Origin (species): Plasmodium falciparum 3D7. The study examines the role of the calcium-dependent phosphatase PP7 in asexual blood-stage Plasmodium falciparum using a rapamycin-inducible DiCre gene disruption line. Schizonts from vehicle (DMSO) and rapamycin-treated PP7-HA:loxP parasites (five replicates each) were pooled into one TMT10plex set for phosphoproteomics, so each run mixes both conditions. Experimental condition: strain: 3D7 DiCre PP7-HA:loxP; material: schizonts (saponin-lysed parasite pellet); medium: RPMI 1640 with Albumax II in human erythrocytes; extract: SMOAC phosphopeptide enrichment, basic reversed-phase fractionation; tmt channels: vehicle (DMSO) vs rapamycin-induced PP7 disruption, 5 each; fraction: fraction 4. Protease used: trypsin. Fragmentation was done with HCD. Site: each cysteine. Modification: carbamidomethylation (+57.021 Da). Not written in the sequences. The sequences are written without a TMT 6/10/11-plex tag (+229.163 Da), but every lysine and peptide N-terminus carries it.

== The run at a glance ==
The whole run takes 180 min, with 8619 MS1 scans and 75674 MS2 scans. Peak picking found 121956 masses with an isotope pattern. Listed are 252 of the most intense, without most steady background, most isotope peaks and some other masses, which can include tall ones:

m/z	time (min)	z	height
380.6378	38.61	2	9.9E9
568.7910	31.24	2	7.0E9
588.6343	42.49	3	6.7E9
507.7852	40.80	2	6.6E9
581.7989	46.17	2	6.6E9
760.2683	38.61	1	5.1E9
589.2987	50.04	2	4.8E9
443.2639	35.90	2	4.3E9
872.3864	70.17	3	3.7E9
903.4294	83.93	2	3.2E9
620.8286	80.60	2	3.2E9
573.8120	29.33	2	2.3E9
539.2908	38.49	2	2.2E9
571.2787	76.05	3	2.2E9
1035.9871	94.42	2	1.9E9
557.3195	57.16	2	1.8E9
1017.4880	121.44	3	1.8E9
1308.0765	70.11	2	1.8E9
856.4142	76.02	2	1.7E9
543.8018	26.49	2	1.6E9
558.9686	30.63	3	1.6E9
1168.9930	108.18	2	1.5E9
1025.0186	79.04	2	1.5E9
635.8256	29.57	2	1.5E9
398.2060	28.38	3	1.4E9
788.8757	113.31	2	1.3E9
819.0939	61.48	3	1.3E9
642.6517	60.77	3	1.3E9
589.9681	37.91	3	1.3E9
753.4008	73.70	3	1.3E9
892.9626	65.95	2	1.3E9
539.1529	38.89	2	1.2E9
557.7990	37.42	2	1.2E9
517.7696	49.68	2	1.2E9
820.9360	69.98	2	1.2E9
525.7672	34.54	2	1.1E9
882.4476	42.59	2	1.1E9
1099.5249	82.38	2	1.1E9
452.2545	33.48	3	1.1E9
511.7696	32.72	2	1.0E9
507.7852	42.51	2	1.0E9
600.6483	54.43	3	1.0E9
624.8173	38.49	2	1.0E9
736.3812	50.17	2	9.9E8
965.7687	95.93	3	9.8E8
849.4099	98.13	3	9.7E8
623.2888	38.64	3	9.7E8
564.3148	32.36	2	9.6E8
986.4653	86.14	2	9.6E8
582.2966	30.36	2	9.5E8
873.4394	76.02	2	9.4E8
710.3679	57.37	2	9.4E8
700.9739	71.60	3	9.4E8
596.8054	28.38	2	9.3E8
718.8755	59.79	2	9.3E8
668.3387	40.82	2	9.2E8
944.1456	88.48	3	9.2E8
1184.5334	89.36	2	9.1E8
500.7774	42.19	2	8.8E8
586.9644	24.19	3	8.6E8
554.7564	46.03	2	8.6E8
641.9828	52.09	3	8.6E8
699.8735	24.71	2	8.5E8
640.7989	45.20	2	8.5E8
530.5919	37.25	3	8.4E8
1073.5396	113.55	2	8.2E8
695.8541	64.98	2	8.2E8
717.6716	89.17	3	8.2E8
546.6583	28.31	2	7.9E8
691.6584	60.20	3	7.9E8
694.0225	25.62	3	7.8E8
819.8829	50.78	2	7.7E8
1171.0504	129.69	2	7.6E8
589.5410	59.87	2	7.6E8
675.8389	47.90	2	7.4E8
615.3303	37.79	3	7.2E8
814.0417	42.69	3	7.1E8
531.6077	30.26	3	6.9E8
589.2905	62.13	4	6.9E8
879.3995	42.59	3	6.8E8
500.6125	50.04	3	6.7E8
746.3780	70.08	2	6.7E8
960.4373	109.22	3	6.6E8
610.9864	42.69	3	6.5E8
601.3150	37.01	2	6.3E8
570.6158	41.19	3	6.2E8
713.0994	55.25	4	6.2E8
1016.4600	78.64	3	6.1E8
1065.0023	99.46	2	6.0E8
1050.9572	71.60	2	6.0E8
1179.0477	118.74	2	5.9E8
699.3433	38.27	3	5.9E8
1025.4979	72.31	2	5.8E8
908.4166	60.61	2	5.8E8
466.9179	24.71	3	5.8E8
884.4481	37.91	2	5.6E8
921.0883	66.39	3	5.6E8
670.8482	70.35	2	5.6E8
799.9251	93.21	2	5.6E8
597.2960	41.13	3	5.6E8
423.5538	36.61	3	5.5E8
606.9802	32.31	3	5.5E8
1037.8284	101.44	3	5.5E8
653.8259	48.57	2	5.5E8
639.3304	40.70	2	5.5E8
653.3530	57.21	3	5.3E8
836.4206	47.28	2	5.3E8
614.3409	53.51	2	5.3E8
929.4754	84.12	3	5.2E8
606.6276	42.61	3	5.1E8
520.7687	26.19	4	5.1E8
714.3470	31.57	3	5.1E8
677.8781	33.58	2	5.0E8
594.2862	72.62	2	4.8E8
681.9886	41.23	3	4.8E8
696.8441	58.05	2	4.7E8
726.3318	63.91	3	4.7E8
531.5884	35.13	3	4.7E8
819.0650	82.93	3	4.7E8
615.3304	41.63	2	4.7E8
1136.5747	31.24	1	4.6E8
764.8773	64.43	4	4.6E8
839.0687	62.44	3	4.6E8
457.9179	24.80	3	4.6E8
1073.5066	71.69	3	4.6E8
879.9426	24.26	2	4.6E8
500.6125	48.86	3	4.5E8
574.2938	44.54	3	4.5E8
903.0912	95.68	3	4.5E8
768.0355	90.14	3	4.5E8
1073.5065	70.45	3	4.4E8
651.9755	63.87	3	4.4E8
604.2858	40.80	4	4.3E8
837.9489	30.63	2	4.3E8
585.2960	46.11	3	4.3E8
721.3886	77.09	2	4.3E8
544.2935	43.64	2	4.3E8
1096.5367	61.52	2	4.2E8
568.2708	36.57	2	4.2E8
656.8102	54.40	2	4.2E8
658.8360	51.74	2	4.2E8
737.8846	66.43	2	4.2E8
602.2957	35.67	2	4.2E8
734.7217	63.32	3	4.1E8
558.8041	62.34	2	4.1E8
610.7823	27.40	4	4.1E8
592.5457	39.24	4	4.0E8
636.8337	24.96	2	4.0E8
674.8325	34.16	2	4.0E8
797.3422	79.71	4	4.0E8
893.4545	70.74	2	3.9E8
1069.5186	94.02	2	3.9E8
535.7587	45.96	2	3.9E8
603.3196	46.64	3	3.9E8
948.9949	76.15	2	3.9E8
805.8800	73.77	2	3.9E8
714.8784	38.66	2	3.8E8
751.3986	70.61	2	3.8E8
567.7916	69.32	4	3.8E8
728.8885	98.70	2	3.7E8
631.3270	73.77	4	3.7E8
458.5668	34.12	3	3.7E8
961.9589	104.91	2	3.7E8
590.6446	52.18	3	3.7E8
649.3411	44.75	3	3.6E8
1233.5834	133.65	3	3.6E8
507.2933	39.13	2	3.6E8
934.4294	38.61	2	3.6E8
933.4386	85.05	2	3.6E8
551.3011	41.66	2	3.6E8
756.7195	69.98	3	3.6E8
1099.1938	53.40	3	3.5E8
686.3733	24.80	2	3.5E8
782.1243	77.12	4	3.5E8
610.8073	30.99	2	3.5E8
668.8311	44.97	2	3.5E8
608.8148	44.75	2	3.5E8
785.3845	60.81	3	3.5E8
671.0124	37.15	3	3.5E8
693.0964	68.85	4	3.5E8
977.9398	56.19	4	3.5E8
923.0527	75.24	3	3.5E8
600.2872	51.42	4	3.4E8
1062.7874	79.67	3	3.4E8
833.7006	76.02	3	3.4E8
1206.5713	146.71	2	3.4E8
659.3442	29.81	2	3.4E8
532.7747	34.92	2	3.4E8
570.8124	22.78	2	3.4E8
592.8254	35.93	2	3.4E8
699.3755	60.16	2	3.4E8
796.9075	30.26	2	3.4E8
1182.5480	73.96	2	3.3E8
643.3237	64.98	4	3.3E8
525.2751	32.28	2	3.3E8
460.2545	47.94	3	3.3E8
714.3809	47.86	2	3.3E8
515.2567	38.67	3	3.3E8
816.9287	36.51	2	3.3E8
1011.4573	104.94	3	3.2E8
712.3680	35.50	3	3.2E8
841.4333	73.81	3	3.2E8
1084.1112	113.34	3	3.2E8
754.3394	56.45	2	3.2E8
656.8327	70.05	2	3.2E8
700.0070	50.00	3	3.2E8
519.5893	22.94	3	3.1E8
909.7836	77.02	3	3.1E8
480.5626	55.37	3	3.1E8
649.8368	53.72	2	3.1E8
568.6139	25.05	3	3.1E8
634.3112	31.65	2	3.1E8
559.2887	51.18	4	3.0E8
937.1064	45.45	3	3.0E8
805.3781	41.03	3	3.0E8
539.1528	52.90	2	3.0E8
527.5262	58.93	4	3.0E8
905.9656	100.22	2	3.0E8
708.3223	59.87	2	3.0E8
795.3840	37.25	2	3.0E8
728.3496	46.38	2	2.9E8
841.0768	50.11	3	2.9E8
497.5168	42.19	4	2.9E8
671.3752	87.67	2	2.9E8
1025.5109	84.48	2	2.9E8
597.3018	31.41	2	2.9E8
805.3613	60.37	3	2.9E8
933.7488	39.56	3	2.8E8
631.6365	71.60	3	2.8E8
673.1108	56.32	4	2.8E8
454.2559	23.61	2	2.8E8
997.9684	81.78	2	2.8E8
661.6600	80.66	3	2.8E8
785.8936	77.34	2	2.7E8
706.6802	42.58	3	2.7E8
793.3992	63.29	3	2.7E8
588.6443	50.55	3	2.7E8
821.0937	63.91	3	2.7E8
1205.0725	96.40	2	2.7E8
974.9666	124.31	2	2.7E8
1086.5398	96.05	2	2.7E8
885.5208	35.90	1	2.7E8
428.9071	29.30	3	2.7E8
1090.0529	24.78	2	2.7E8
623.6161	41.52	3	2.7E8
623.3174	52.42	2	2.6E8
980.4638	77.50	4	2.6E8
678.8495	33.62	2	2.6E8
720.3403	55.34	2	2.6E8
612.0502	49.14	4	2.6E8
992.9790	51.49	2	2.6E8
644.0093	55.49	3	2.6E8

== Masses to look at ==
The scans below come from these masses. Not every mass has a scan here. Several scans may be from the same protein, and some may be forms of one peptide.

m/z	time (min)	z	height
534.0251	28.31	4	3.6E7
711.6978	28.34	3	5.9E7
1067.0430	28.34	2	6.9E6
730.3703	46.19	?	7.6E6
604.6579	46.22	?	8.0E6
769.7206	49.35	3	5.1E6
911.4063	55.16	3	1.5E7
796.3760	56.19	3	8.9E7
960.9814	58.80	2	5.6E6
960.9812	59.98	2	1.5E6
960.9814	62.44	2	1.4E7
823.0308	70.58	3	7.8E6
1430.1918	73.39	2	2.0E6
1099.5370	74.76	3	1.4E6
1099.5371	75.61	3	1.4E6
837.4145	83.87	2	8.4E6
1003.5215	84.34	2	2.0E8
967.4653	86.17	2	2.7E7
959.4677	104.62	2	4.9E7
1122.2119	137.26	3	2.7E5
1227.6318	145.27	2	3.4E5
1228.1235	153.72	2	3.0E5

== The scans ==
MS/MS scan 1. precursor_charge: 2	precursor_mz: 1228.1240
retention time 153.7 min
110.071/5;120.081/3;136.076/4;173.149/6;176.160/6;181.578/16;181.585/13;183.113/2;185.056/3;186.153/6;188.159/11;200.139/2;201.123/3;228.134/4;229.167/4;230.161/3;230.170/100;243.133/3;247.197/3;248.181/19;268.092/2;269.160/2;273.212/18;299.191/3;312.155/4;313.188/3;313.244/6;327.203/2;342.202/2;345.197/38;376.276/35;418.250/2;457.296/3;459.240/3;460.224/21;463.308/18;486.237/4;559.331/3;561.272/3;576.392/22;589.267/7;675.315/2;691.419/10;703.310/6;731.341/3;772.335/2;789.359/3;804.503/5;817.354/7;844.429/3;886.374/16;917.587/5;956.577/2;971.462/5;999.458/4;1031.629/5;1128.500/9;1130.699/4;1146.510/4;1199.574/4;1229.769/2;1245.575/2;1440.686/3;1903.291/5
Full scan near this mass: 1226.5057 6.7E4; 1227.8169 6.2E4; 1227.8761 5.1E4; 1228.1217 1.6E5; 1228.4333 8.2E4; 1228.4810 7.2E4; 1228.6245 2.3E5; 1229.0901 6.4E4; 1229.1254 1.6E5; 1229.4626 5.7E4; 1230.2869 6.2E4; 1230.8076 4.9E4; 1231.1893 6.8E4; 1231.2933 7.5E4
Proposed peptide: N(deam)DENNS(ph)IEVVNLLDLSK
Probability correct: 90%
From: Uncharacterized protein (PF3D7_0918700, Q8I2W6)
Peak annotations: intact tag (230.170), b1 (345.197), y1 (376.276), y3 (576.392), b2 (460.224), y2 (463.308), b6-H3PO4 (886.374), y4 (691.419), b8-H3PO4 (1128.500), b5 (817.354), b3 (589.267), b4 (703.310), y5 (804.503), y6 (917.587), y7 (1031.629), b7-H3PO4 (999.458), y8 (1130.699), int NL (228.134), a5 (789.359), int LS (201.123), b11-H3PO4 (1440.686), int IE (243.133), int VVN (313.188), a3 (561.272), y9 (1229.769), int VNL (327.203), int LS-H2O (183.113), int NL-CO (200.139), a4 (675.315), int IEV (342.202)

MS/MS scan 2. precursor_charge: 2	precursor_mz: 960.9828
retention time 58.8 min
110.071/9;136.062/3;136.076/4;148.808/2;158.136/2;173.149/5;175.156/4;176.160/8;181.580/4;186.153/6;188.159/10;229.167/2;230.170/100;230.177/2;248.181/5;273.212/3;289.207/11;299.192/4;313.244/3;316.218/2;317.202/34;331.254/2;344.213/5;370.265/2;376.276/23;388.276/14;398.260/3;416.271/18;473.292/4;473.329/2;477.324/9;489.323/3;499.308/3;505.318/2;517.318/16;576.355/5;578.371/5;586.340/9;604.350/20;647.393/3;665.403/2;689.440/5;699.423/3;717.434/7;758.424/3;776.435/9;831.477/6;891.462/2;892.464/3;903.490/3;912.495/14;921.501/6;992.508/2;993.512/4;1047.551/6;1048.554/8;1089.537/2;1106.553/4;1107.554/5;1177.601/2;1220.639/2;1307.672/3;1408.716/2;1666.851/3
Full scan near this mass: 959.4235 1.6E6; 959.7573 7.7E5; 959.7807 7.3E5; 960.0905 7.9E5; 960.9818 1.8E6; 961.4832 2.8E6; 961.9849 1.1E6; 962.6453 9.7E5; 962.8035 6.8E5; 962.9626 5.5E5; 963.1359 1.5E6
Proposed peptide: SVTSINTDES(ph)TTK
Probability correct: 95%
From: Uncharacterized protein (PF3D7_0918700, Q8I2W6)
Peak annotations: intact tag (230.170), b1 (317.202), y1 (376.276), b4 (604.350), b2 (416.271), b3 (517.318), a2 (388.276), a1 (289.207), b4-H2O (586.340), y2 (477.324), y5-H3PO4 (776.435), b8 iso1 (1048.554), b5 (717.434), b8 (1047.551), b6 (831.477), y8-H3PO4 iso1 (1107.554), a4 (576.355), a5 (689.440), y3 (578.371), y8-H3PO4 (1106.553), a3 (489.323), b3-H2O (499.308), y4-H3PO4 (647.393), b5-H2O (699.423), b2-H2O (398.260), y6-H3PO4 (891.462), y7-H3PO4 (992.508)

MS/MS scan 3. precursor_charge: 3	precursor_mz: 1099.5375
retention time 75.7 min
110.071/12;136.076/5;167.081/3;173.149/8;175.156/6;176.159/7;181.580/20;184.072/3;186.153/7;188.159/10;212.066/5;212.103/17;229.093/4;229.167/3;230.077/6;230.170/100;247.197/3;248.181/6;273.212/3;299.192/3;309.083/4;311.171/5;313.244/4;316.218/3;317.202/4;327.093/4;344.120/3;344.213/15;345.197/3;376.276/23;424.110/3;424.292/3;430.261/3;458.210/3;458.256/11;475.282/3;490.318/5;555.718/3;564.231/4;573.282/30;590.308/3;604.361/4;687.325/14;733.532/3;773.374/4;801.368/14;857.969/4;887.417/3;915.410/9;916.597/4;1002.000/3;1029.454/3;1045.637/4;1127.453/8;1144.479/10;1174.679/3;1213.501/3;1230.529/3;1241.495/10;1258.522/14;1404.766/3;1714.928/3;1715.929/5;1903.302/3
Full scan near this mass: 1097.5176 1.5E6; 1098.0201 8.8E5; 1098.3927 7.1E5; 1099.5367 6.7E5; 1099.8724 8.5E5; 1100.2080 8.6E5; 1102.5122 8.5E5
Proposed peptide: NNDNNNNDNILPNVTEEES(ph)NKK
Probability correct: 98%
From: Uncharacterized protein (PF3D7_0918700, Q8I2W6)
Peak annotations: intact tag (230.170), b3 (573.282), y1 (376.276), b1 (344.213), b5 (801.368), b9 (1258.522), b4 (687.325), b2 (458.256), b8 (1144.479), b9-NH3 (1241.495), b6 (915.410), b8-NH3 (1127.453), int PNV (311.171), y11-H3PO4 iso1 (1715.929), y4-H3PO4 (916.597), a5 (773.374), y11-H3PO4++ (857.969), y5-H3PO4 (1045.637), y6-H3PO4 (1174.679), b7 (1029.454), y2 (733.532), y8-H3PO4 (1404.766), int NDN (344.120), a1 (316.218), a9 (1230.529), y3++ (424.292), a6 (887.417), a2 (430.261), y11-H3PO4 (1714.928)

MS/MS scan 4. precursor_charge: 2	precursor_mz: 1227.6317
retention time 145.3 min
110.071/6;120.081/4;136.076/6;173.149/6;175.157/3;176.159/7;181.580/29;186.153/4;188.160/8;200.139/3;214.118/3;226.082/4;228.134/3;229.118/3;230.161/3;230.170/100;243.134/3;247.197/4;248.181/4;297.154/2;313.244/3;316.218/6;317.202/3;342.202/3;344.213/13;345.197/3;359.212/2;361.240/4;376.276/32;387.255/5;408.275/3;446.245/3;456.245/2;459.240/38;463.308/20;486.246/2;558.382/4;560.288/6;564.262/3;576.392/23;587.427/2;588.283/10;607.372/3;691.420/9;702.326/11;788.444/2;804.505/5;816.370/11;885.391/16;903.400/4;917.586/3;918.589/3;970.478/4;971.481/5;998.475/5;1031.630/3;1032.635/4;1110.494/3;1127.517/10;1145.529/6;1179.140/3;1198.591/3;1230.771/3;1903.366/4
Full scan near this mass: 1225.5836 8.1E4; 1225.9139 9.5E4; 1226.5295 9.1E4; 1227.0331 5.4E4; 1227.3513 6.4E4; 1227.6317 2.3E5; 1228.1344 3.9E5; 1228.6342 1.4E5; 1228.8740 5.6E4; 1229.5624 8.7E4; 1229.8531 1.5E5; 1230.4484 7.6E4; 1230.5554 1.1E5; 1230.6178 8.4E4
Compared with scan 1, the neutral mass is about 0.98 Da lighter. Recurring here: scan 1's y1, y2, y3, y4, y5, y6 and y7. Moved by the same mass: that scan's b1 to 344.213, b2 to 459.240, b3 to 588.283, b4 to 702.326, b5 to 816.370.
Proposed peptide: NDENNS(ph)IEVVNLLDLSK
Probability correct: 99%
From: Uncharacterized protein (PF3D7_0918700, Q8I2W6)
Peak annotations: intact tag (230.170), b2 (459.240), y1 (376.276), y3 (576.392), y2 (463.308), b6-H3PO4 (885.391), b1 (344.213), b4 (702.326), b5 (816.370), b3 (588.283), b8-H3PO4 (1127.517), y4 (691.420), a1 (316.218), a3 (560.288), b7-H3PO4 (998.475), y5 (804.505), y3-H2O (558.382), int NL (228.134), y7 (1031.630), y6 iso1 (918.589), y6 (917.586), int VN (214.118), int NL-CO (200.139), int IE (243.134), int IEV (342.202), int EV (229.118), int NLLD (456.245)

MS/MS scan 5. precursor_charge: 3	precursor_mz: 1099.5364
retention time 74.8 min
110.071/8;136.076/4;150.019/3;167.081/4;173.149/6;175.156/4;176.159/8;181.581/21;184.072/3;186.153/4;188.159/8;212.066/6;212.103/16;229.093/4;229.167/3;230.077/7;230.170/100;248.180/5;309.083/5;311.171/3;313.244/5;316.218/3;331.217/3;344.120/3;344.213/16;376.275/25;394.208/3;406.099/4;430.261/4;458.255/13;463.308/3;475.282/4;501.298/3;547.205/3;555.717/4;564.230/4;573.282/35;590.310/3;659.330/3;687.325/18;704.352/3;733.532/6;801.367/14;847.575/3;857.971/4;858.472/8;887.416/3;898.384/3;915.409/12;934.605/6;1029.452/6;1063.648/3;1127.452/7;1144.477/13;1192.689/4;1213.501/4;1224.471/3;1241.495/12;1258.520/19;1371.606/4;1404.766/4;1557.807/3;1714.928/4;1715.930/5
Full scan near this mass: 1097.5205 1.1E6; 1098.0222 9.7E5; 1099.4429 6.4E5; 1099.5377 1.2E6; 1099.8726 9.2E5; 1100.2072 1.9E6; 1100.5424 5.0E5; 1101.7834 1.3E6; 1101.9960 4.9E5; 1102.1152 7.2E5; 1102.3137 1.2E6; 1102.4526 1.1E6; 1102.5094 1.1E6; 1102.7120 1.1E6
Same precursor as scan 3. A modification may sit on another residue here, which would move the fragments between the two sites. The peaks in common include that scan's b4, b5, b6, b7, b8, b9, y1 and y2.
Proposed peptide: NNDNNNNDNILPNVT(ph)EEESNKK
Probability correct: 99%
From: Uncharacterized protein (PF3D7_0918700, Q8I2W6)
Peak annotations: intact tag (230.170), b3 (573.282), y1 (376.275), b9 (1258.520), b4 (687.325), b1 (344.213), int PN (212.103), b5 (801.367), b8 (1144.477), b2 (458.255), b9-NH3 (1241.495), b6 (915.409), y11-H3PO4++ iso1 (858.472), int ND (230.077), b8-NH3 (1127.452), y4 (934.605), y2 (733.532), b7 (1029.452), y11-H3PO4 iso1 (1715.930), y6 (1192.689), y11-H3PO4 (1714.928), y8-H3PO4 (1404.766), y11-H3PO4++ (857.971), int NN (229.093), a2 (430.261), b10 (1371.606), int NDN (344.120), a4 (659.330), int PNV (311.171), a1 (316.218), a6 (887.416), y5 (1063.648), y3 (847.575), b6-NH3 (898.384)

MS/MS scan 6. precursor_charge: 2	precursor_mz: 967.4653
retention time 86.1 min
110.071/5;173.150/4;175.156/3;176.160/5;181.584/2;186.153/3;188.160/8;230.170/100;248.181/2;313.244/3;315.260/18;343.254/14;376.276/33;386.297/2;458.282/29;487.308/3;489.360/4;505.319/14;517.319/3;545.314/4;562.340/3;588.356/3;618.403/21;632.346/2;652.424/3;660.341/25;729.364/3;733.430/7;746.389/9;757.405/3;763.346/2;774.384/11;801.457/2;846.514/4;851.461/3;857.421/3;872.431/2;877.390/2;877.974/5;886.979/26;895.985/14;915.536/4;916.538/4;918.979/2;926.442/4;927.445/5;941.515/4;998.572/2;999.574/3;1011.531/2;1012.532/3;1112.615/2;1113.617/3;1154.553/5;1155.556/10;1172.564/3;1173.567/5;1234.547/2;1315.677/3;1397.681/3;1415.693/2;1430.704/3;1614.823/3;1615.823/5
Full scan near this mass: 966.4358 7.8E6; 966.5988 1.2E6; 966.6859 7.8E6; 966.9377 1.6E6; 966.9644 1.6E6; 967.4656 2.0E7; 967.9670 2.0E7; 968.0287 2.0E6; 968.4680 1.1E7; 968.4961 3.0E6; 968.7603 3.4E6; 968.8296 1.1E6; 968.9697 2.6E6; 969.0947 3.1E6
Proposed peptide: IDSDNM(ox)S(ph)IDIEK
Probability correct: 99%
From: Uncharacterized protein (PF3D7_0918700, Q8I2W6)
Peak annotations: intact tag (230.170), y1 (376.276), b2 (458.282), b4 (660.341), y3 (618.403), a1 (315.260), b1 (343.254), y2 (505.319), b5 (774.384), a5 (746.389), y4 (733.430), y5 (846.514), b3 (545.314), y6-H3PO4 iso1 (916.538), y6-H3PO4 (915.536), b6-CH4SO (857.421), y2-H2O (487.308), a3 (517.319), a4 (632.346)

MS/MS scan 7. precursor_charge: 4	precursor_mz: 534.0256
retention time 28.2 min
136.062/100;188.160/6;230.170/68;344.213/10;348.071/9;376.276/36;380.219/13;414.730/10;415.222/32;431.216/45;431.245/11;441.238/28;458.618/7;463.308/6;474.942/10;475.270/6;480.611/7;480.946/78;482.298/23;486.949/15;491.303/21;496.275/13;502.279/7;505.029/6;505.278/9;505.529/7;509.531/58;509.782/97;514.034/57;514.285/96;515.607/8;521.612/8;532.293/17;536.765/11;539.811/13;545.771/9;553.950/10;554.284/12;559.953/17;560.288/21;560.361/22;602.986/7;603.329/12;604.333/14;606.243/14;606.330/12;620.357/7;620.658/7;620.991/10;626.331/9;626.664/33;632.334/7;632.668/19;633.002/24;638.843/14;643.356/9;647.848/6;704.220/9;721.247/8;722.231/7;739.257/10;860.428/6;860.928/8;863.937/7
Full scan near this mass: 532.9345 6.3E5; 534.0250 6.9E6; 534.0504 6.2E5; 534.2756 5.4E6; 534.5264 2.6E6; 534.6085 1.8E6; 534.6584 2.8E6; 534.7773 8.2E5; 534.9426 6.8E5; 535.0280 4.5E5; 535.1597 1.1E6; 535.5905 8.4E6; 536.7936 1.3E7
Proposed peptide: NSTARS(ph)EDKDDK
Probability correct: 99%
From: Uncharacterized protein (PF3D7_0918700, Q8I2W6)
Peak annotations: precursor-H3PO4++++ iso1 (509.782), b3-H2O (514.285), intact tag (230.170), precursor-H3PO4++++ (509.531), y1 (376.276), y4++ (482.298), y2 (491.303), b3 (532.293), y7-H3PO4++ (638.843), y6++ (604.333), b5++ (380.219), y5++ (539.811), y3 (606.330), b4 (603.329), b8-H3PO4++ (536.765), b2 (431.245), b6-H3PO4++ (414.730), b1 (344.213)

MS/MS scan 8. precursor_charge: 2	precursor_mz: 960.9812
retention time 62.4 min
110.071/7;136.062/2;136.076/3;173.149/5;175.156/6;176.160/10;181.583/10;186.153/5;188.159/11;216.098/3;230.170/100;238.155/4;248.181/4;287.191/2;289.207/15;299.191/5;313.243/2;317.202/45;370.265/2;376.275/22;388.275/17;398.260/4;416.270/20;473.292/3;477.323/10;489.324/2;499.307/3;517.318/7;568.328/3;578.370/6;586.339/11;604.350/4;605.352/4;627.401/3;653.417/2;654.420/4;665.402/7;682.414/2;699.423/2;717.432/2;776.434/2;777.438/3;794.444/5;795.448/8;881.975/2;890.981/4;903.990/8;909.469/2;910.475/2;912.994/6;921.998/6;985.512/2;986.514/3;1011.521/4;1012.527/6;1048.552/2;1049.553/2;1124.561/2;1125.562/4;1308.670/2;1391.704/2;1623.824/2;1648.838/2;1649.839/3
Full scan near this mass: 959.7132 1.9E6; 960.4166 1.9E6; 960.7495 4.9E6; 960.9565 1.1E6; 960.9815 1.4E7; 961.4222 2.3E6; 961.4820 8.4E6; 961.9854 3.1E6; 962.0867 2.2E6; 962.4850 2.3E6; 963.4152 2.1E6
The same precursor as scan 2, but 4 min later. A modification may sit on another residue here, which would move the fragments between the two sites. The peaks in common include scan 2's b1, b2, b3, b4, b5, y1, y2 and y3.
Proposed peptide: SVTSINT(ph)DESTTK
Probability correct: 80%
Alternative assignments: SVTS(ph)INTDESTTK 20%
Same sequence; the site is what is uncertain.
From: Uncharacterized protein (PF3D7_0918700, Q8I2W6)
Peak annotations for the first candidate: intact tag (230.170), b1 (317.202), y1 (376.275), b2 (416.270), a2 (388.275), a1 (289.207), b4-H2O (586.339), y2 (477.323), b3 (517.318), y4 (665.402), y3 (578.370), y5 (794.444), b4 (604.350), b2-H2O (398.260), b3-H2O (499.307), y6 iso1 (910.475), y6 (909.469), b5 (717.432), a3 (489.324), y5-H2O (776.434), b5-H2O (699.423)

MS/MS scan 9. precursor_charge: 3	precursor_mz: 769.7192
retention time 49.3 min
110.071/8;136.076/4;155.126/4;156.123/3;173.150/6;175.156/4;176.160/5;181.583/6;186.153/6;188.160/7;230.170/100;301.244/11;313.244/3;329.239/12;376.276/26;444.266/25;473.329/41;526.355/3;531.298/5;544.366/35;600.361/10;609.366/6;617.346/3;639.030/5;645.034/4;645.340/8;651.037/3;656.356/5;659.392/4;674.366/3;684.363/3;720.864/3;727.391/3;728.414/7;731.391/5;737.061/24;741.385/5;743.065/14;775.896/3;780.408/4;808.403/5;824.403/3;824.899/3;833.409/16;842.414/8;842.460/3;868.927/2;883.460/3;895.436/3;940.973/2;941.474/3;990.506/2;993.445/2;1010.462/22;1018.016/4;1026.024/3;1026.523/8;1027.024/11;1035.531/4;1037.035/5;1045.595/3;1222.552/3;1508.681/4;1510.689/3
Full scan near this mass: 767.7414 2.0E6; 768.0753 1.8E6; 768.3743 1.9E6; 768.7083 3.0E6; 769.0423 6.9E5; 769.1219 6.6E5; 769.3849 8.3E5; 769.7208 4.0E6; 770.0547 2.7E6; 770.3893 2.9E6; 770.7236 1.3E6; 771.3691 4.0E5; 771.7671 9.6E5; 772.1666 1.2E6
Proposed peptide: VDSNYSDKNS(ph)DAPK
Probability correct: 99%
From: Uncharacterized protein (PF3D7_0918700, Q8I2W6)
Peak annotations: intact tag (230.170), y2 (473.329), y3 (544.366), y1 (376.276), b2 (444.266), precursor-H3PO4+++ (737.061), b7 (1010.462), b11-H3PO4++ (833.409), b1 (329.239), a1 (301.244), y7-H3PO4++ (600.361), b4 (645.340), y5-H3PO4 (728.414), b5 (808.403), b9++ (741.385), b3 (531.298), a5 (780.408), imm(Y) (136.076), y4 (659.392), b8++ (684.363), y12-H3PO4++ (883.460), b10-H3PO4++ (775.896), b6 (895.436), a4 (617.346), y13-H3PO4++ iso1 (941.474), y3-H2O (526.355), int SDKN (674.366), y6-H3PO4 (842.460), b12-H3PO4++ (868.927), y13-H3PO4++ (940.973), b7-NH3 (993.445)

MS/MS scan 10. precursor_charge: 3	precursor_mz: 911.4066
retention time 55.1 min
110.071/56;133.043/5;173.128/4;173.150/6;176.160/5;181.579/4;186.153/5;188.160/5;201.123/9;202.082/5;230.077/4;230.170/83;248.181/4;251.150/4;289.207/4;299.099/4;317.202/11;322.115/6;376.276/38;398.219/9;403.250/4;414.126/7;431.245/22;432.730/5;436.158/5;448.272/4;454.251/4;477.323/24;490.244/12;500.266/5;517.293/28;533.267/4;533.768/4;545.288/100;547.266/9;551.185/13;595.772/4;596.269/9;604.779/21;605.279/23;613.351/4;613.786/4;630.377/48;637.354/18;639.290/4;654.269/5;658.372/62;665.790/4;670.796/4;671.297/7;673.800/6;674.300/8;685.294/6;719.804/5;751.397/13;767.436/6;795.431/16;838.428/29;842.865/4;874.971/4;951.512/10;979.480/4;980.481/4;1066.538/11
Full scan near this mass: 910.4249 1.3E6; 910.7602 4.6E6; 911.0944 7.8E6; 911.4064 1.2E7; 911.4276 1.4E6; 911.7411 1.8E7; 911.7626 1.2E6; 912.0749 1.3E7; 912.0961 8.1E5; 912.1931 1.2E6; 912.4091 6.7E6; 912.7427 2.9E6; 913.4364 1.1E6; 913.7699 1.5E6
Proposed peptide: SNNIHS(ph)DNDCSIDISNCTK
Probability correct: 99%
From: DNA-3-methyladenine glycosylase II (PF3D7_1467100, Q8IKG6)
Peak annotations: b3 (545.288), intact tag (230.170), b4 (658.372), imm(H) (110.071), a4 (630.377), y1 (376.276), y5 (838.428), a3 (517.293), y2 (477.323), b9-H3PO4++ iso1 (605.279), b2 (431.245), b9-H3PO4++ (604.779), y3 (637.354), b5 (795.431), y4 (751.397), b7-H3PO4++ (490.244), b1 (317.202), y7 (1066.538), y6 (951.512), b5++ (398.219), int SI (201.123), b8-H3PO4++ (547.266), a5 (767.436), int SN (202.082), imm(C(cam)) (133.043), b6-H3PO4++ (432.730), a2 (403.250), a1 (289.207), y7++ (533.768), b7-H3PO4 iso1 (980.481), int SI-CO (173.128), b7-H3PO4 (979.480), int DN (230.077), int IH (251.150)

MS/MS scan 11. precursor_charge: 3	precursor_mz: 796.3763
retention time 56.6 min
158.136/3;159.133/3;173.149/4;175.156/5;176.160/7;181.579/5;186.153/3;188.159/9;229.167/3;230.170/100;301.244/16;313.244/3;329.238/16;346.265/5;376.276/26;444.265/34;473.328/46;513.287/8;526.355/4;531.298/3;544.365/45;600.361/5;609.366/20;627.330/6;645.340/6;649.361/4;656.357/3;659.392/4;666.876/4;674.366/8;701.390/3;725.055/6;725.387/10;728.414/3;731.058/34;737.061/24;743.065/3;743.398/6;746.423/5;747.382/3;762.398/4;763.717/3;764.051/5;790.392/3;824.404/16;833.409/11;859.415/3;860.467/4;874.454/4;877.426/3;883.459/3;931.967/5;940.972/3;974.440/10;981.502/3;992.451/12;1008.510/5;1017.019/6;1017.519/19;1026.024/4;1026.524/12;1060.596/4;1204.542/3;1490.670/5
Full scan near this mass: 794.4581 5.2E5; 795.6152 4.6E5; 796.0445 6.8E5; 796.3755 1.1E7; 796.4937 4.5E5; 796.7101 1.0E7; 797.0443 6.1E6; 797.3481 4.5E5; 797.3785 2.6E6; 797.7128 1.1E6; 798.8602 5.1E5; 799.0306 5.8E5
Proposed peptide: VDSNY(ph)S(ph)DKNSDAPK
Probability correct: 40%
Alternative assignments: VDS(ph)NYS(ph)DKNSDAPK 40%; VDSNYS(ph)DKNS(ph)DAPK 10%; VDS(ph)NYSDKNS(ph)DAPK 5%
Same sequence; the site is what is uncertain.
From: Uncharacterized protein (PF3D7_0918700, Q8I2W6)
Peak annotations for the first candidate: intact tag (230.170), y2 (473.328), y3 (544.365), b2 (444.265), y1 (376.276), y7++ (609.366), a1 (301.244), b1 (329.238), b3-H2O (513.287), int DKNS (674.366), b4-H2O (627.330), b4 (645.340), y5 (746.423), precursor-H3PO4+++ iso1 (764.051), y7-H2O++ (600.361), y8++ (666.876), y4 (659.392), y6 (860.467), y3-H2O (526.355), precursor-H3PO4+++ (763.717), b3 (531.298), y9-H3PO4++ (701.390), y5-H2O (728.414)

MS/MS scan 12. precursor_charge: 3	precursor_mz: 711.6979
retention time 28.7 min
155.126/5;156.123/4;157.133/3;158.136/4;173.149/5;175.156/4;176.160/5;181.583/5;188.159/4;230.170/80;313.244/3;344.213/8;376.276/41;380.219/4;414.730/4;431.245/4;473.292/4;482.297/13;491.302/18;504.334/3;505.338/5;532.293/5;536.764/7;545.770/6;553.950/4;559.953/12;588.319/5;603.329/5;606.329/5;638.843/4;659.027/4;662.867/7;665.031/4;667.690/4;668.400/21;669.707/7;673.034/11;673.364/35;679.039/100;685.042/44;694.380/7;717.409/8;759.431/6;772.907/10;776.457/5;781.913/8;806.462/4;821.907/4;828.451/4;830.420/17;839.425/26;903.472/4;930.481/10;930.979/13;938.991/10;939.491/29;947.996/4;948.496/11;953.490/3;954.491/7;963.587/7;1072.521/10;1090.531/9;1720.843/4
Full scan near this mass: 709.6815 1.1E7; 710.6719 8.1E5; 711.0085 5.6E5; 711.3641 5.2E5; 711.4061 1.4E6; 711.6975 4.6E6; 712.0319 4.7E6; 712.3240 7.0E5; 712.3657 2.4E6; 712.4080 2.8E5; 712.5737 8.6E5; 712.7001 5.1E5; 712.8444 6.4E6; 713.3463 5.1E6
The same neutral mass as scan 7, in a different charge state. Shared peaks include scan 7's b2, b3, b4, b5++, y1, y2, y3 and y4++.
Proposed peptide: NSTARS(ph)EDKDDK
Probability correct: 99%
From: Uncharacterized protein (PF3D7_0918700, Q8I2W6)
Peak annotations: precursor-H3PO4+++ (679.039), intact tag (230.170), y1 (376.276), y2 (491.302), b11-H3PO4++ (830.420), y4++ (482.297), b8-H3PO4 (1072.521), b10-H3PO4++ (772.907), b1 (344.213), b8-H3PO4++ (536.764), y4 (963.587), b5 (759.431), y3 (606.329), b3 (532.293), y3-H2O (588.319), b4 (603.329), y7-H3PO4++ (638.843), b2 (431.245), y2-H2O (473.292), b5++ (380.219), b6-H3PO4++ (414.730), b6-H3PO4 (828.451)

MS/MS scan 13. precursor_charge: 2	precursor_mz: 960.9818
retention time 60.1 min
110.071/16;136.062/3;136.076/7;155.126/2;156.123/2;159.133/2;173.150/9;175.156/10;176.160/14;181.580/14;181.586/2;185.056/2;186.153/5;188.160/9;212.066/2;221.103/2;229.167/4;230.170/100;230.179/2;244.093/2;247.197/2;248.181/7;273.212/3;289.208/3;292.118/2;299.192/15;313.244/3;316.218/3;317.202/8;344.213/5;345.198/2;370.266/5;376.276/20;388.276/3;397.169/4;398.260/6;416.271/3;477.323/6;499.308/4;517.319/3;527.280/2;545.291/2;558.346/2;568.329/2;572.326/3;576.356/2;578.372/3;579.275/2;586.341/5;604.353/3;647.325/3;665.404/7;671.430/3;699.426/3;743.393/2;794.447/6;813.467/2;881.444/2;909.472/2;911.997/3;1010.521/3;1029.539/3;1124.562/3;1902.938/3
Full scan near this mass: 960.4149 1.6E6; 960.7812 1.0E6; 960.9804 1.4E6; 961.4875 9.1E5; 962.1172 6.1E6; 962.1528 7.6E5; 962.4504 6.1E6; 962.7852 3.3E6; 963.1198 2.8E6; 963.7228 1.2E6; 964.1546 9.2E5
The same precursor as scan 2. A modification may sit on another residue here, which would move the fragments between the two sites. The peaks in common include scan 2's b1, b2, b3, y1, y2 and y3.
Proposed peptide: SVTS(ph)INTDESTTK
Probability correct: 75%
Alternative assignments: S(ph)VTSINTDESTTK 15%
Same sequence; the site is what is uncertain.
From: Uncharacterized protein (PF3D7_0918700, Q8I2W6)
Peak annotations for the first candidate: intact tag (230.170), y1 (376.276), b1 (317.202), y4 (665.404), y5 (794.447), y2 (477.323), b2-H2O (398.260), b4-H3PO4 (586.341), b3-H2O (499.308), y3 (578.372), y7 (1010.521), a2 (388.276), b3 (517.319), b8-H3PO4 (1029.539), b2 (416.271), y8 (1124.562), a1 (289.208), b5-H3PO4 (699.426), precursor-H3PO4++ (911.997), y6 (909.472), b6-H3PO4 (813.467)

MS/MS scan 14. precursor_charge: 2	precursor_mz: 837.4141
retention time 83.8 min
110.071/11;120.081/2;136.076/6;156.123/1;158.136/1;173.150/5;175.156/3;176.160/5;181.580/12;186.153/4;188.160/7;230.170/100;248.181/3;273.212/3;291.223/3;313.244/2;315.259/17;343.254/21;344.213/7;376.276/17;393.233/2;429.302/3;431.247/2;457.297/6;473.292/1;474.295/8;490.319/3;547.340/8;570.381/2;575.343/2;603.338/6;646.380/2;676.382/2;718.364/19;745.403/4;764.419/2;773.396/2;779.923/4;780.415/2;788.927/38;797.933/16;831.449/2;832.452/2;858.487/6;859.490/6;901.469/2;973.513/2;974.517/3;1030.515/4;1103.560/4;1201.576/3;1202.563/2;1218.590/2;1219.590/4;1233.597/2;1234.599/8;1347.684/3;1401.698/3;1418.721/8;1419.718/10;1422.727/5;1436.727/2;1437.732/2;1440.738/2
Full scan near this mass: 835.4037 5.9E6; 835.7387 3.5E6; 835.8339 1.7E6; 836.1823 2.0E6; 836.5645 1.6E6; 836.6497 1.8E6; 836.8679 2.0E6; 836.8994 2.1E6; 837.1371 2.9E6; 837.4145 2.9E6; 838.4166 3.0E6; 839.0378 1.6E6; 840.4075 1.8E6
Proposed peptide: IMEDIS(ph)EGNK
Probability correct: 99%
From: Uncharacterized protein (PF3D7_0918700, Q8I2W6)
Peak annotations: intact tag (230.170), b1 (343.254), b4 (718.364), y1 (376.276), a1 (315.259), b2 (474.295), y3 (547.340), y6-H3PO4 iso1 (859.490), b3 (603.338), y6-H3PO4 (858.487), y5-H3PO4 (745.403), y2 (490.319), y7-H3PO4 (973.513), y4 (676.382), y9-H3PO4 (1233.597), a3 (575.343), b5 (831.449), y2-NH3 (473.292)

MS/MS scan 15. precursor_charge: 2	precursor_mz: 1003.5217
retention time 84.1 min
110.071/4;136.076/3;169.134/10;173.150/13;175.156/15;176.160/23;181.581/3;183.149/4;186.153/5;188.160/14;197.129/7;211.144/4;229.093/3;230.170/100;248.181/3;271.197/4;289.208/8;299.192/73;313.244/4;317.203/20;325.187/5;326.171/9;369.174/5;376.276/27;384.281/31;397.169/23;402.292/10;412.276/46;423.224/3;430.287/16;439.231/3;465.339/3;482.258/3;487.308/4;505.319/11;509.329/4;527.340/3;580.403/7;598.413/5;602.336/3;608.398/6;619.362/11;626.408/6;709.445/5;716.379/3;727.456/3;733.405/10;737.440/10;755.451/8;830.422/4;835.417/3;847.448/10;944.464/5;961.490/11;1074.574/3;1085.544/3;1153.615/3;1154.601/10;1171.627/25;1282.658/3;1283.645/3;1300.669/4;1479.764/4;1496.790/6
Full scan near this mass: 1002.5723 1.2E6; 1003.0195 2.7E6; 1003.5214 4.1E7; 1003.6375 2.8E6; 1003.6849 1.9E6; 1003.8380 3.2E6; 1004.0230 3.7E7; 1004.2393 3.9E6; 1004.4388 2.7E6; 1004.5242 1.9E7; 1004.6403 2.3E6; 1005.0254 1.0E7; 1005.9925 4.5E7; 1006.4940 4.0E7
Proposed peptide: S(ph)LPVEPLNNNNEK
Probability correct: 99%
From: Uncharacterized protein (PF3D7_0918700, Q8I2W6)
Peak annotations: intact tag (230.170), b2-H3PO4 (412.276), y1 (376.276), y8 (1171.627), b1 (397.169), y2 (505.319), y6 (961.490), y3 (619.362), y8-NH3 (1154.601), y5 (847.448), b5-H3PO4 (737.440), y4 (733.405), int PVE (326.171), b4-H3PO4 (608.398), y11 (1496.790), y6-NH3 (944.464), a1 (369.174), int PLN (325.187), b3-H3PO4 (509.329), y5-NH3 (830.422), y2-H2O (487.308), y11-NH3 (1479.764), y9 (1300.669), y4-NH3 (716.379), y9-H2O (1282.658), a2 (482.258), y7 (1074.574), y9-NH3 (1283.645), b5 (835.417), int PLNN (439.231), y8-H2O (1153.615), y3-NH3 (602.336), int PVEP (423.224)

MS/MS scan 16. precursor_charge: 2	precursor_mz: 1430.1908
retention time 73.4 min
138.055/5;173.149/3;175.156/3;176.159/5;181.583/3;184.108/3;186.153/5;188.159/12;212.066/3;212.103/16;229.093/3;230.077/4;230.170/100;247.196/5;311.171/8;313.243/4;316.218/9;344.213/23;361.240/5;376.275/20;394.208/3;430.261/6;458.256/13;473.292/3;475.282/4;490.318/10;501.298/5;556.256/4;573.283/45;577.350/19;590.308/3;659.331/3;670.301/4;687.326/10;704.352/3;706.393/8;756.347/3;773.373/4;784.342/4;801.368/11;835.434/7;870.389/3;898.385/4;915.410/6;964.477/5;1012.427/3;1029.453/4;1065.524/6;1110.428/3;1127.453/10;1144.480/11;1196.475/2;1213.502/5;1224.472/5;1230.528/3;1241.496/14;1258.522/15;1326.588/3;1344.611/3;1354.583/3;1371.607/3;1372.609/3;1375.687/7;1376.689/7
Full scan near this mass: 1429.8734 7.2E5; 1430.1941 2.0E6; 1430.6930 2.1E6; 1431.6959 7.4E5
Compared with scan 5, this peptide measures about 437.22 Da lighter. Shared peaks include scan 5's b4, b5, b6, b7, b8, b9, b10 and y1.
Proposed peptide: NNDNNNNDNILPNVTEEESNK
Probability correct: 99%
From: Uncharacterized protein (PF3D7_0918700, Q8I2W6)
Peak annotations: intact tag (230.170), b3 (573.283), b1 (344.213), y1 (376.275), y3 (577.350), int PN (212.103), b9 (1258.522), b9-NH3 (1241.496), b2 (458.256), b5 (801.368), b8 (1144.480), y2 (490.318), b4 (687.326), b8-NH3 (1127.453), a1 (316.218), y4 (706.393), int PNV (311.171), y10 iso1 (1376.689), y5 (835.434), y10 (1375.687), a2 (430.261), b6 (915.410), y7 (1065.524), y6 (964.477), int ND (230.077), b3-NH3 (556.256), b5-NH3 (784.342), b7 (1029.453), b6-NH3 (898.385), a5 (773.373), b4-NH3 (670.301), b7-NH3 (1012.427), y2-NH3 (473.292), a9 (1230.528), a4 (659.331), b10 iso1 (1372.609), b10 (1371.607), b10-NH3 (1354.583), int NN (229.093), int PN-CO (184.108)

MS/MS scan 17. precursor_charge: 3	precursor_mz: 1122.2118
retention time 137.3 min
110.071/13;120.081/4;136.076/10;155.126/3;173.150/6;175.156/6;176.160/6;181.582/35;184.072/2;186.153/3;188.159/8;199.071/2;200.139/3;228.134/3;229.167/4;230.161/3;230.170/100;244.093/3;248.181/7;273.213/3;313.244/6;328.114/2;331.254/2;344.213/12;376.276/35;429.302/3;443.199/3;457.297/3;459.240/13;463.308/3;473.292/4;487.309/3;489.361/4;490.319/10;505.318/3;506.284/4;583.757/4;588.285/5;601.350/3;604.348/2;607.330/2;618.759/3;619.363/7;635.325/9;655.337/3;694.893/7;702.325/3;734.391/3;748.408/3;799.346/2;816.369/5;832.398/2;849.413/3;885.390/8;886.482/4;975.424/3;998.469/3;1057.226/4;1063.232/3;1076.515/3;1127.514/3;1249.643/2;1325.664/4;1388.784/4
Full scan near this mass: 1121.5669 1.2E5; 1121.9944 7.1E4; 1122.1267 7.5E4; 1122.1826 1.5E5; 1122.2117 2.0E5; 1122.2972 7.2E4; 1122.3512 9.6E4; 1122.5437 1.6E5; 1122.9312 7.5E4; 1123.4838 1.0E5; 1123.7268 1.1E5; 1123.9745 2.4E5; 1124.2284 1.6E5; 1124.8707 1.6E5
Compared with scan 4, this peptide measures about 910.36 Da heavier. Recurring here: scan 4's b1, b2, b3, b4, b5 and y1.
Proposed peptide: NDENNS(ph)IEVVNLLDLS(ph)KDDENK
Probability correct: 99%
From: Uncharacterized protein (PF3D7_0918700, Q8I2W6)
Peak annotations: intact tag (230.170), y1 (376.276), b2 (459.240), b1 (344.213), y2 (490.319), b6-H3PO4 (885.390), y3 (619.363), y8-H3PO4++ (694.893), b5 (816.369), b3 (588.285), y2-NH3 (473.292), b10-H3PO4 (1325.664), y8-H3PO4 (1388.784), y4 (734.391), b4 (702.325), b8-H3PO4 (1127.514), b7-H3PO4 (998.469), y3-H2O (601.350), y5 (849.413), b5-NH3 (799.346)

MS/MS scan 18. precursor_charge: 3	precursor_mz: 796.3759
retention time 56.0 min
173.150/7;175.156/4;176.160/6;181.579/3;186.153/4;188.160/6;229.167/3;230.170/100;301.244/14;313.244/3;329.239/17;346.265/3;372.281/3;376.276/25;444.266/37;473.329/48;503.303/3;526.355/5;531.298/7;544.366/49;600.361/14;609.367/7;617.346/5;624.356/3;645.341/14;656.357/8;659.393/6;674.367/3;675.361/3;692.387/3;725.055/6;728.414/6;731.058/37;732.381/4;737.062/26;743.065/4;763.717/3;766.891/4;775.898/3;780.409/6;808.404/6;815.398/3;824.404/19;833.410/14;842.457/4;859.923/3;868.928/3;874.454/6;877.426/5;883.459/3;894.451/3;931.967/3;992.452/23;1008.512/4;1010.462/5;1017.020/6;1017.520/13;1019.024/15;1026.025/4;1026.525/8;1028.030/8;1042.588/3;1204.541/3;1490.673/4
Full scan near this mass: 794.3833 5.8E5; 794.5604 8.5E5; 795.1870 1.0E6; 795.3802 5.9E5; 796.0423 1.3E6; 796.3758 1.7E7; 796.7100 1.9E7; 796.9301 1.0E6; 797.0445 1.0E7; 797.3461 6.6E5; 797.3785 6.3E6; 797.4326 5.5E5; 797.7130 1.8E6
Against scan 9, this peptide measures about 79.97 Da heavier. Recurring here: scan 9's b2, b3, b4, b5, y1, y2, y3 and y4.
Proposed peptide: VDSNYS(ph)DKNS(ph)DAPK
Probability correct: 99%
From: Uncharacterized protein (PF3D7_0918700, Q8I2W6)
Peak annotations: intact tag (230.170), y3 (544.366), y2 (473.329), b2 (444.266), y1 (376.276), b7-H3PO4 (992.452), b1 (329.239), y7-H3PO4++ (600.361), a1 (301.244), b4 (645.341), b3 (531.298), y4 (659.393), b5 (808.404), y5-H3PO4 (728.414), a5 (780.409), a4 (617.346), y3-H2O (526.355), b6-H3PO4 (877.426), b9-H3PO4++ (732.381), y6-H3PO4 (842.457), b8-H3PO4++ (675.361), precursor-H3PO4+++ (763.717), a3 (503.303)

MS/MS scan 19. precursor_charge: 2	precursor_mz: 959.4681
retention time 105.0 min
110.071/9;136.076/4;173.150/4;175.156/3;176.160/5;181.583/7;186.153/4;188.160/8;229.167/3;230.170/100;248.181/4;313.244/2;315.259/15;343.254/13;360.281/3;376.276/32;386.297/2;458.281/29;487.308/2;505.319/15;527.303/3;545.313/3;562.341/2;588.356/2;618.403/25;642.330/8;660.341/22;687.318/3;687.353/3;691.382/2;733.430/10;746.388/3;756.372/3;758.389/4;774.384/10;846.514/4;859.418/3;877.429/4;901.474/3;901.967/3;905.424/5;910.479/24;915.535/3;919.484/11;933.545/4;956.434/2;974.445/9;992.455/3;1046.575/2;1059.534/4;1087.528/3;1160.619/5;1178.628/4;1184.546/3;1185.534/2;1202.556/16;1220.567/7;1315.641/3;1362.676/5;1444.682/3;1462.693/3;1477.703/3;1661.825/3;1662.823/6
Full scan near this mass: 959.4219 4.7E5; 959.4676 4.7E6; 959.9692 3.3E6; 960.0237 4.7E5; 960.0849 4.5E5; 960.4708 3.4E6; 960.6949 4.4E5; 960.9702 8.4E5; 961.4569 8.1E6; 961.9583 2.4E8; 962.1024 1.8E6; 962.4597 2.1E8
Against scan 6, this peptide measures about 15.99 Da lighter. Recurring here: scan 6's b3, b4, b5, y1, y2, y3, y4 and y5.
Proposed peptide: IDSDNMS(ph)IDIEK
Probability correct: 99%
From: Uncharacterized protein (PF3D7_0918700, Q8I2W6)
Peak annotations: intact tag (230.170), y1 (376.276), b2 (458.281), y3 (618.403), precursor-H3PO4++ (910.479), b4 (660.341), b9-H3PO4 (1202.556), a1 (315.259), y2 (505.319), b1 (343.254), y4 (733.430), b5 (774.384), b7-H3PO4 (974.445), b4-H2O (642.330), b6 (905.424), y10-H3PO4 (1362.676), y8-H3PO4 (1160.619), y5 (846.514), a6 (877.429), b8-H3PO4 (1087.528), b11-H3PO4 (1444.682), b5-H2O (756.372), b3 (545.313), y11-H3PO4 (1477.703), y6-H3PO4 (915.535), b3-H2O (527.303), y9++ (687.318), a5 (746.388), b10-H3PO4 (1315.641), y2-H2O (487.308), y7-H3PO4 (1046.575)

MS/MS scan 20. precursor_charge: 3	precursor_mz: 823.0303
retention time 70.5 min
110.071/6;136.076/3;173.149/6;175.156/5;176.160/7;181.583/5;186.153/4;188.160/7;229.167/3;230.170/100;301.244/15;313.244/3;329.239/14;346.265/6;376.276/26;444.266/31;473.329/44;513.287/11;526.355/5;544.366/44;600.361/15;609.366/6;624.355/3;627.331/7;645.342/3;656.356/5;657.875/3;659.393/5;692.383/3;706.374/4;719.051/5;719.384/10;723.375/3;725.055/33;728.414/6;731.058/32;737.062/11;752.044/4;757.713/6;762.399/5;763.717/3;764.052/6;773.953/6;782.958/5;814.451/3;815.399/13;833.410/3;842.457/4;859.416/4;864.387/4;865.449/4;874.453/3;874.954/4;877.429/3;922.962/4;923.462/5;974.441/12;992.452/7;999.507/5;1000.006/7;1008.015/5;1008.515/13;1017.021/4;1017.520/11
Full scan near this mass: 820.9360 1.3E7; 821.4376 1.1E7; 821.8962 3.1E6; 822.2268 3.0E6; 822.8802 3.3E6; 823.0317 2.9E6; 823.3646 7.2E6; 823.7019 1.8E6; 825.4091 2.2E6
Proposed peptide: VDS(ph)NYS(ph)DKNS(ph)DAPK
Probability correct: 45%
Alternative assignments: VDSNY(ph)S(ph)DKNS(ph)DAPK 30%; VDS(ph)NY(ph)SDKNS(ph)DAPK 20%
Same sequence; the site is what is uncertain.
From: Uncharacterized protein (PF3D7_0918700, Q8I2W6)
Peak annotations for the first candidate: intact tag (230.170), y2 (473.329), y3 (544.366), b2 (444.266), y1 (376.276), y7-H3PO4++ (600.361), a1 (301.244), b1 (329.239), b3-H3PO4 (513.287), b4-H3PO4 (627.331), y5-H3PO4 (728.414), y4 (659.393), y3-H2O (526.355), y6-H3PO4 (842.457), imm(Y) (136.076), y8-H3PO4++ (657.875)

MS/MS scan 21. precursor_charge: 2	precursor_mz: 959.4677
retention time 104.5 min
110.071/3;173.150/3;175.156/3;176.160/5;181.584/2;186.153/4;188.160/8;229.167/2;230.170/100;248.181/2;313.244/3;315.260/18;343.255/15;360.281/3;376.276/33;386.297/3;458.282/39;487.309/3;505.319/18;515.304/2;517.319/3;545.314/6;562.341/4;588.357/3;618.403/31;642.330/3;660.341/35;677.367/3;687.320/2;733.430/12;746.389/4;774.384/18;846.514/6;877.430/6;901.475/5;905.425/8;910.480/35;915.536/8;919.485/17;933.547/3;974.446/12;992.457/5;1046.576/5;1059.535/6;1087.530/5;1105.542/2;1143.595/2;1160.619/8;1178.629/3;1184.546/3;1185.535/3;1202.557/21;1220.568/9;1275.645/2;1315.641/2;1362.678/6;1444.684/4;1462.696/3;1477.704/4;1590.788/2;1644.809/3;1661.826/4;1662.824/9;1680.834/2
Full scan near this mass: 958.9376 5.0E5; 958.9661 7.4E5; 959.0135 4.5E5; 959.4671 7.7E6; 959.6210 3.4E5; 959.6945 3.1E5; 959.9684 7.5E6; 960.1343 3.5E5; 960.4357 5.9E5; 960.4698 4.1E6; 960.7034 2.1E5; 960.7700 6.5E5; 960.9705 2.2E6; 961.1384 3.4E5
Same precursor as scan 19. Recurring here: that scan's b5, b6, y1, y2, y3, y4, y5 and y9++.
Proposed peptide: IDSDNMS(ph)IDIEK
Probability correct: 99%
From: Uncharacterized protein (PF3D7_0918700, Q8I2W6)
Peak annotations: intact tag (230.170), b2 (458.282), precursor-H3PO4++ (910.480), b4 (660.341), y1 (376.276), y3 (618.403), b9-H3PO4 (1202.557), a1 (315.260), y2 (505.319), b5 (774.384), b1 (343.255), b7-H3PO4 (974.446), y4 (733.430), y8-H3PO4 (1160.619), y6-H3PO4 (915.536), b6 (905.425), y10-H3PO4 (1362.678), y5 (846.514), a6 (877.430), b3 (545.314), b8-H3PO4 (1087.530), y7-H3PO4 (1046.576), y11-H3PO4 (1477.704), a5 (746.389), b11-H3PO4 (1444.684), y2-H2O (487.309), b4-H2O (642.330), a3 (517.319), b10-H3PO4 (1315.641), y9++ (687.320), y9-H3PO4 (1275.645)

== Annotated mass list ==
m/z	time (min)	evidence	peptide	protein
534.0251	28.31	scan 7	NSTARS(ph)EDKDDK	Uncharacterized protein (Q8I2W6)
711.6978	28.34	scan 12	NSTARS(ph)EDKDDK	Uncharacterized protein (Q8I2W6)
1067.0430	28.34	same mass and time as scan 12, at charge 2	NSTARS(ph)EDKDDK	Uncharacterized protein (Q8I2W6)
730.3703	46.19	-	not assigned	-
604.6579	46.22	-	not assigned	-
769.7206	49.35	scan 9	VDSNYSDKNS(ph)DAPK	Uncharacterized protein (Q8I2W6)
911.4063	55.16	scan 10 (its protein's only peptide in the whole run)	SNNIHS(ph)DNDCSIDISNCTK	DNA-3-methyladenine glycosylase II (Q8IKG6) (rests on one peptide)
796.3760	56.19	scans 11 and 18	VDSNYS(ph)DKNS(ph)DAPK	Uncharacterized protein (Q8I2W6)
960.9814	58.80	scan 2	SVTSINTDES(ph)TTK	Uncharacterized protein (Q8I2W6)
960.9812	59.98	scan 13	SVTS(ph)INTDESTTK (site uncertain)	Uncharacterized protein (Q8I2W6)
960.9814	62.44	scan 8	SVTSINT(ph)DESTTK (site uncertain)	Uncharacterized protein (Q8I2W6)
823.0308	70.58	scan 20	VDS(ph)NYS(ph)DKNS(ph)DAPK (site uncertain)	Uncharacterized protein (Q8I2W6)
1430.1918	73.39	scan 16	NNDNNNNDNILPNVTEEESNK	Uncharacterized protein (Q8I2W6)
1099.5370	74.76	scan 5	NNDNNNNDNILPNVT(ph)EEESNKK	Uncharacterized protein (Q8I2W6)
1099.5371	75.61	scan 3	NNDNNNNDNILPNVTEEES(ph)NKK	Uncharacterized protein (Q8I2W6)
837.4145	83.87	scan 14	IMEDIS(ph)EGNK	Uncharacterized protein (Q8I2W6)
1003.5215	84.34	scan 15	S(ph)LPVEPLNNNNEK	Uncharacterized protein (Q8I2W6)
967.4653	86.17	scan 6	IDSDNM(ox)S(ph)IDIEK	Uncharacterized protein (Q8I2W6)
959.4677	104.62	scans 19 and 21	IDSDNMS(ph)IDIEK	Uncharacterized protein (Q8I2W6)
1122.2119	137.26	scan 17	NDENNS(ph)IEVVNLLDLS(ph)KDDENK	Uncharacterized protein (Q8I2W6)
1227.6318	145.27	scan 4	NDENNS(ph)IEVVNLLDLSK	Uncharacterized protein (Q8I2W6)
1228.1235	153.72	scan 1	N(deam)DENNS(ph)IEVVNLLDLSK	Uncharacterized protein (Q8I2W6)

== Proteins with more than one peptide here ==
- Scans 1, 2, 3, 4, 5, 6, 7, 8, 9, 11, 12, 13, 14, 15, 16, 17, 18, 19, 20 and 21: 10 peptides of Uncharacterized protein (PF3D7_0918700, Q8I2W6). These scans cover residues 26-35, 84-105, 222-234, 276-287, 321-332, 423-444, 457-469 and 520-533 of its 737 residues.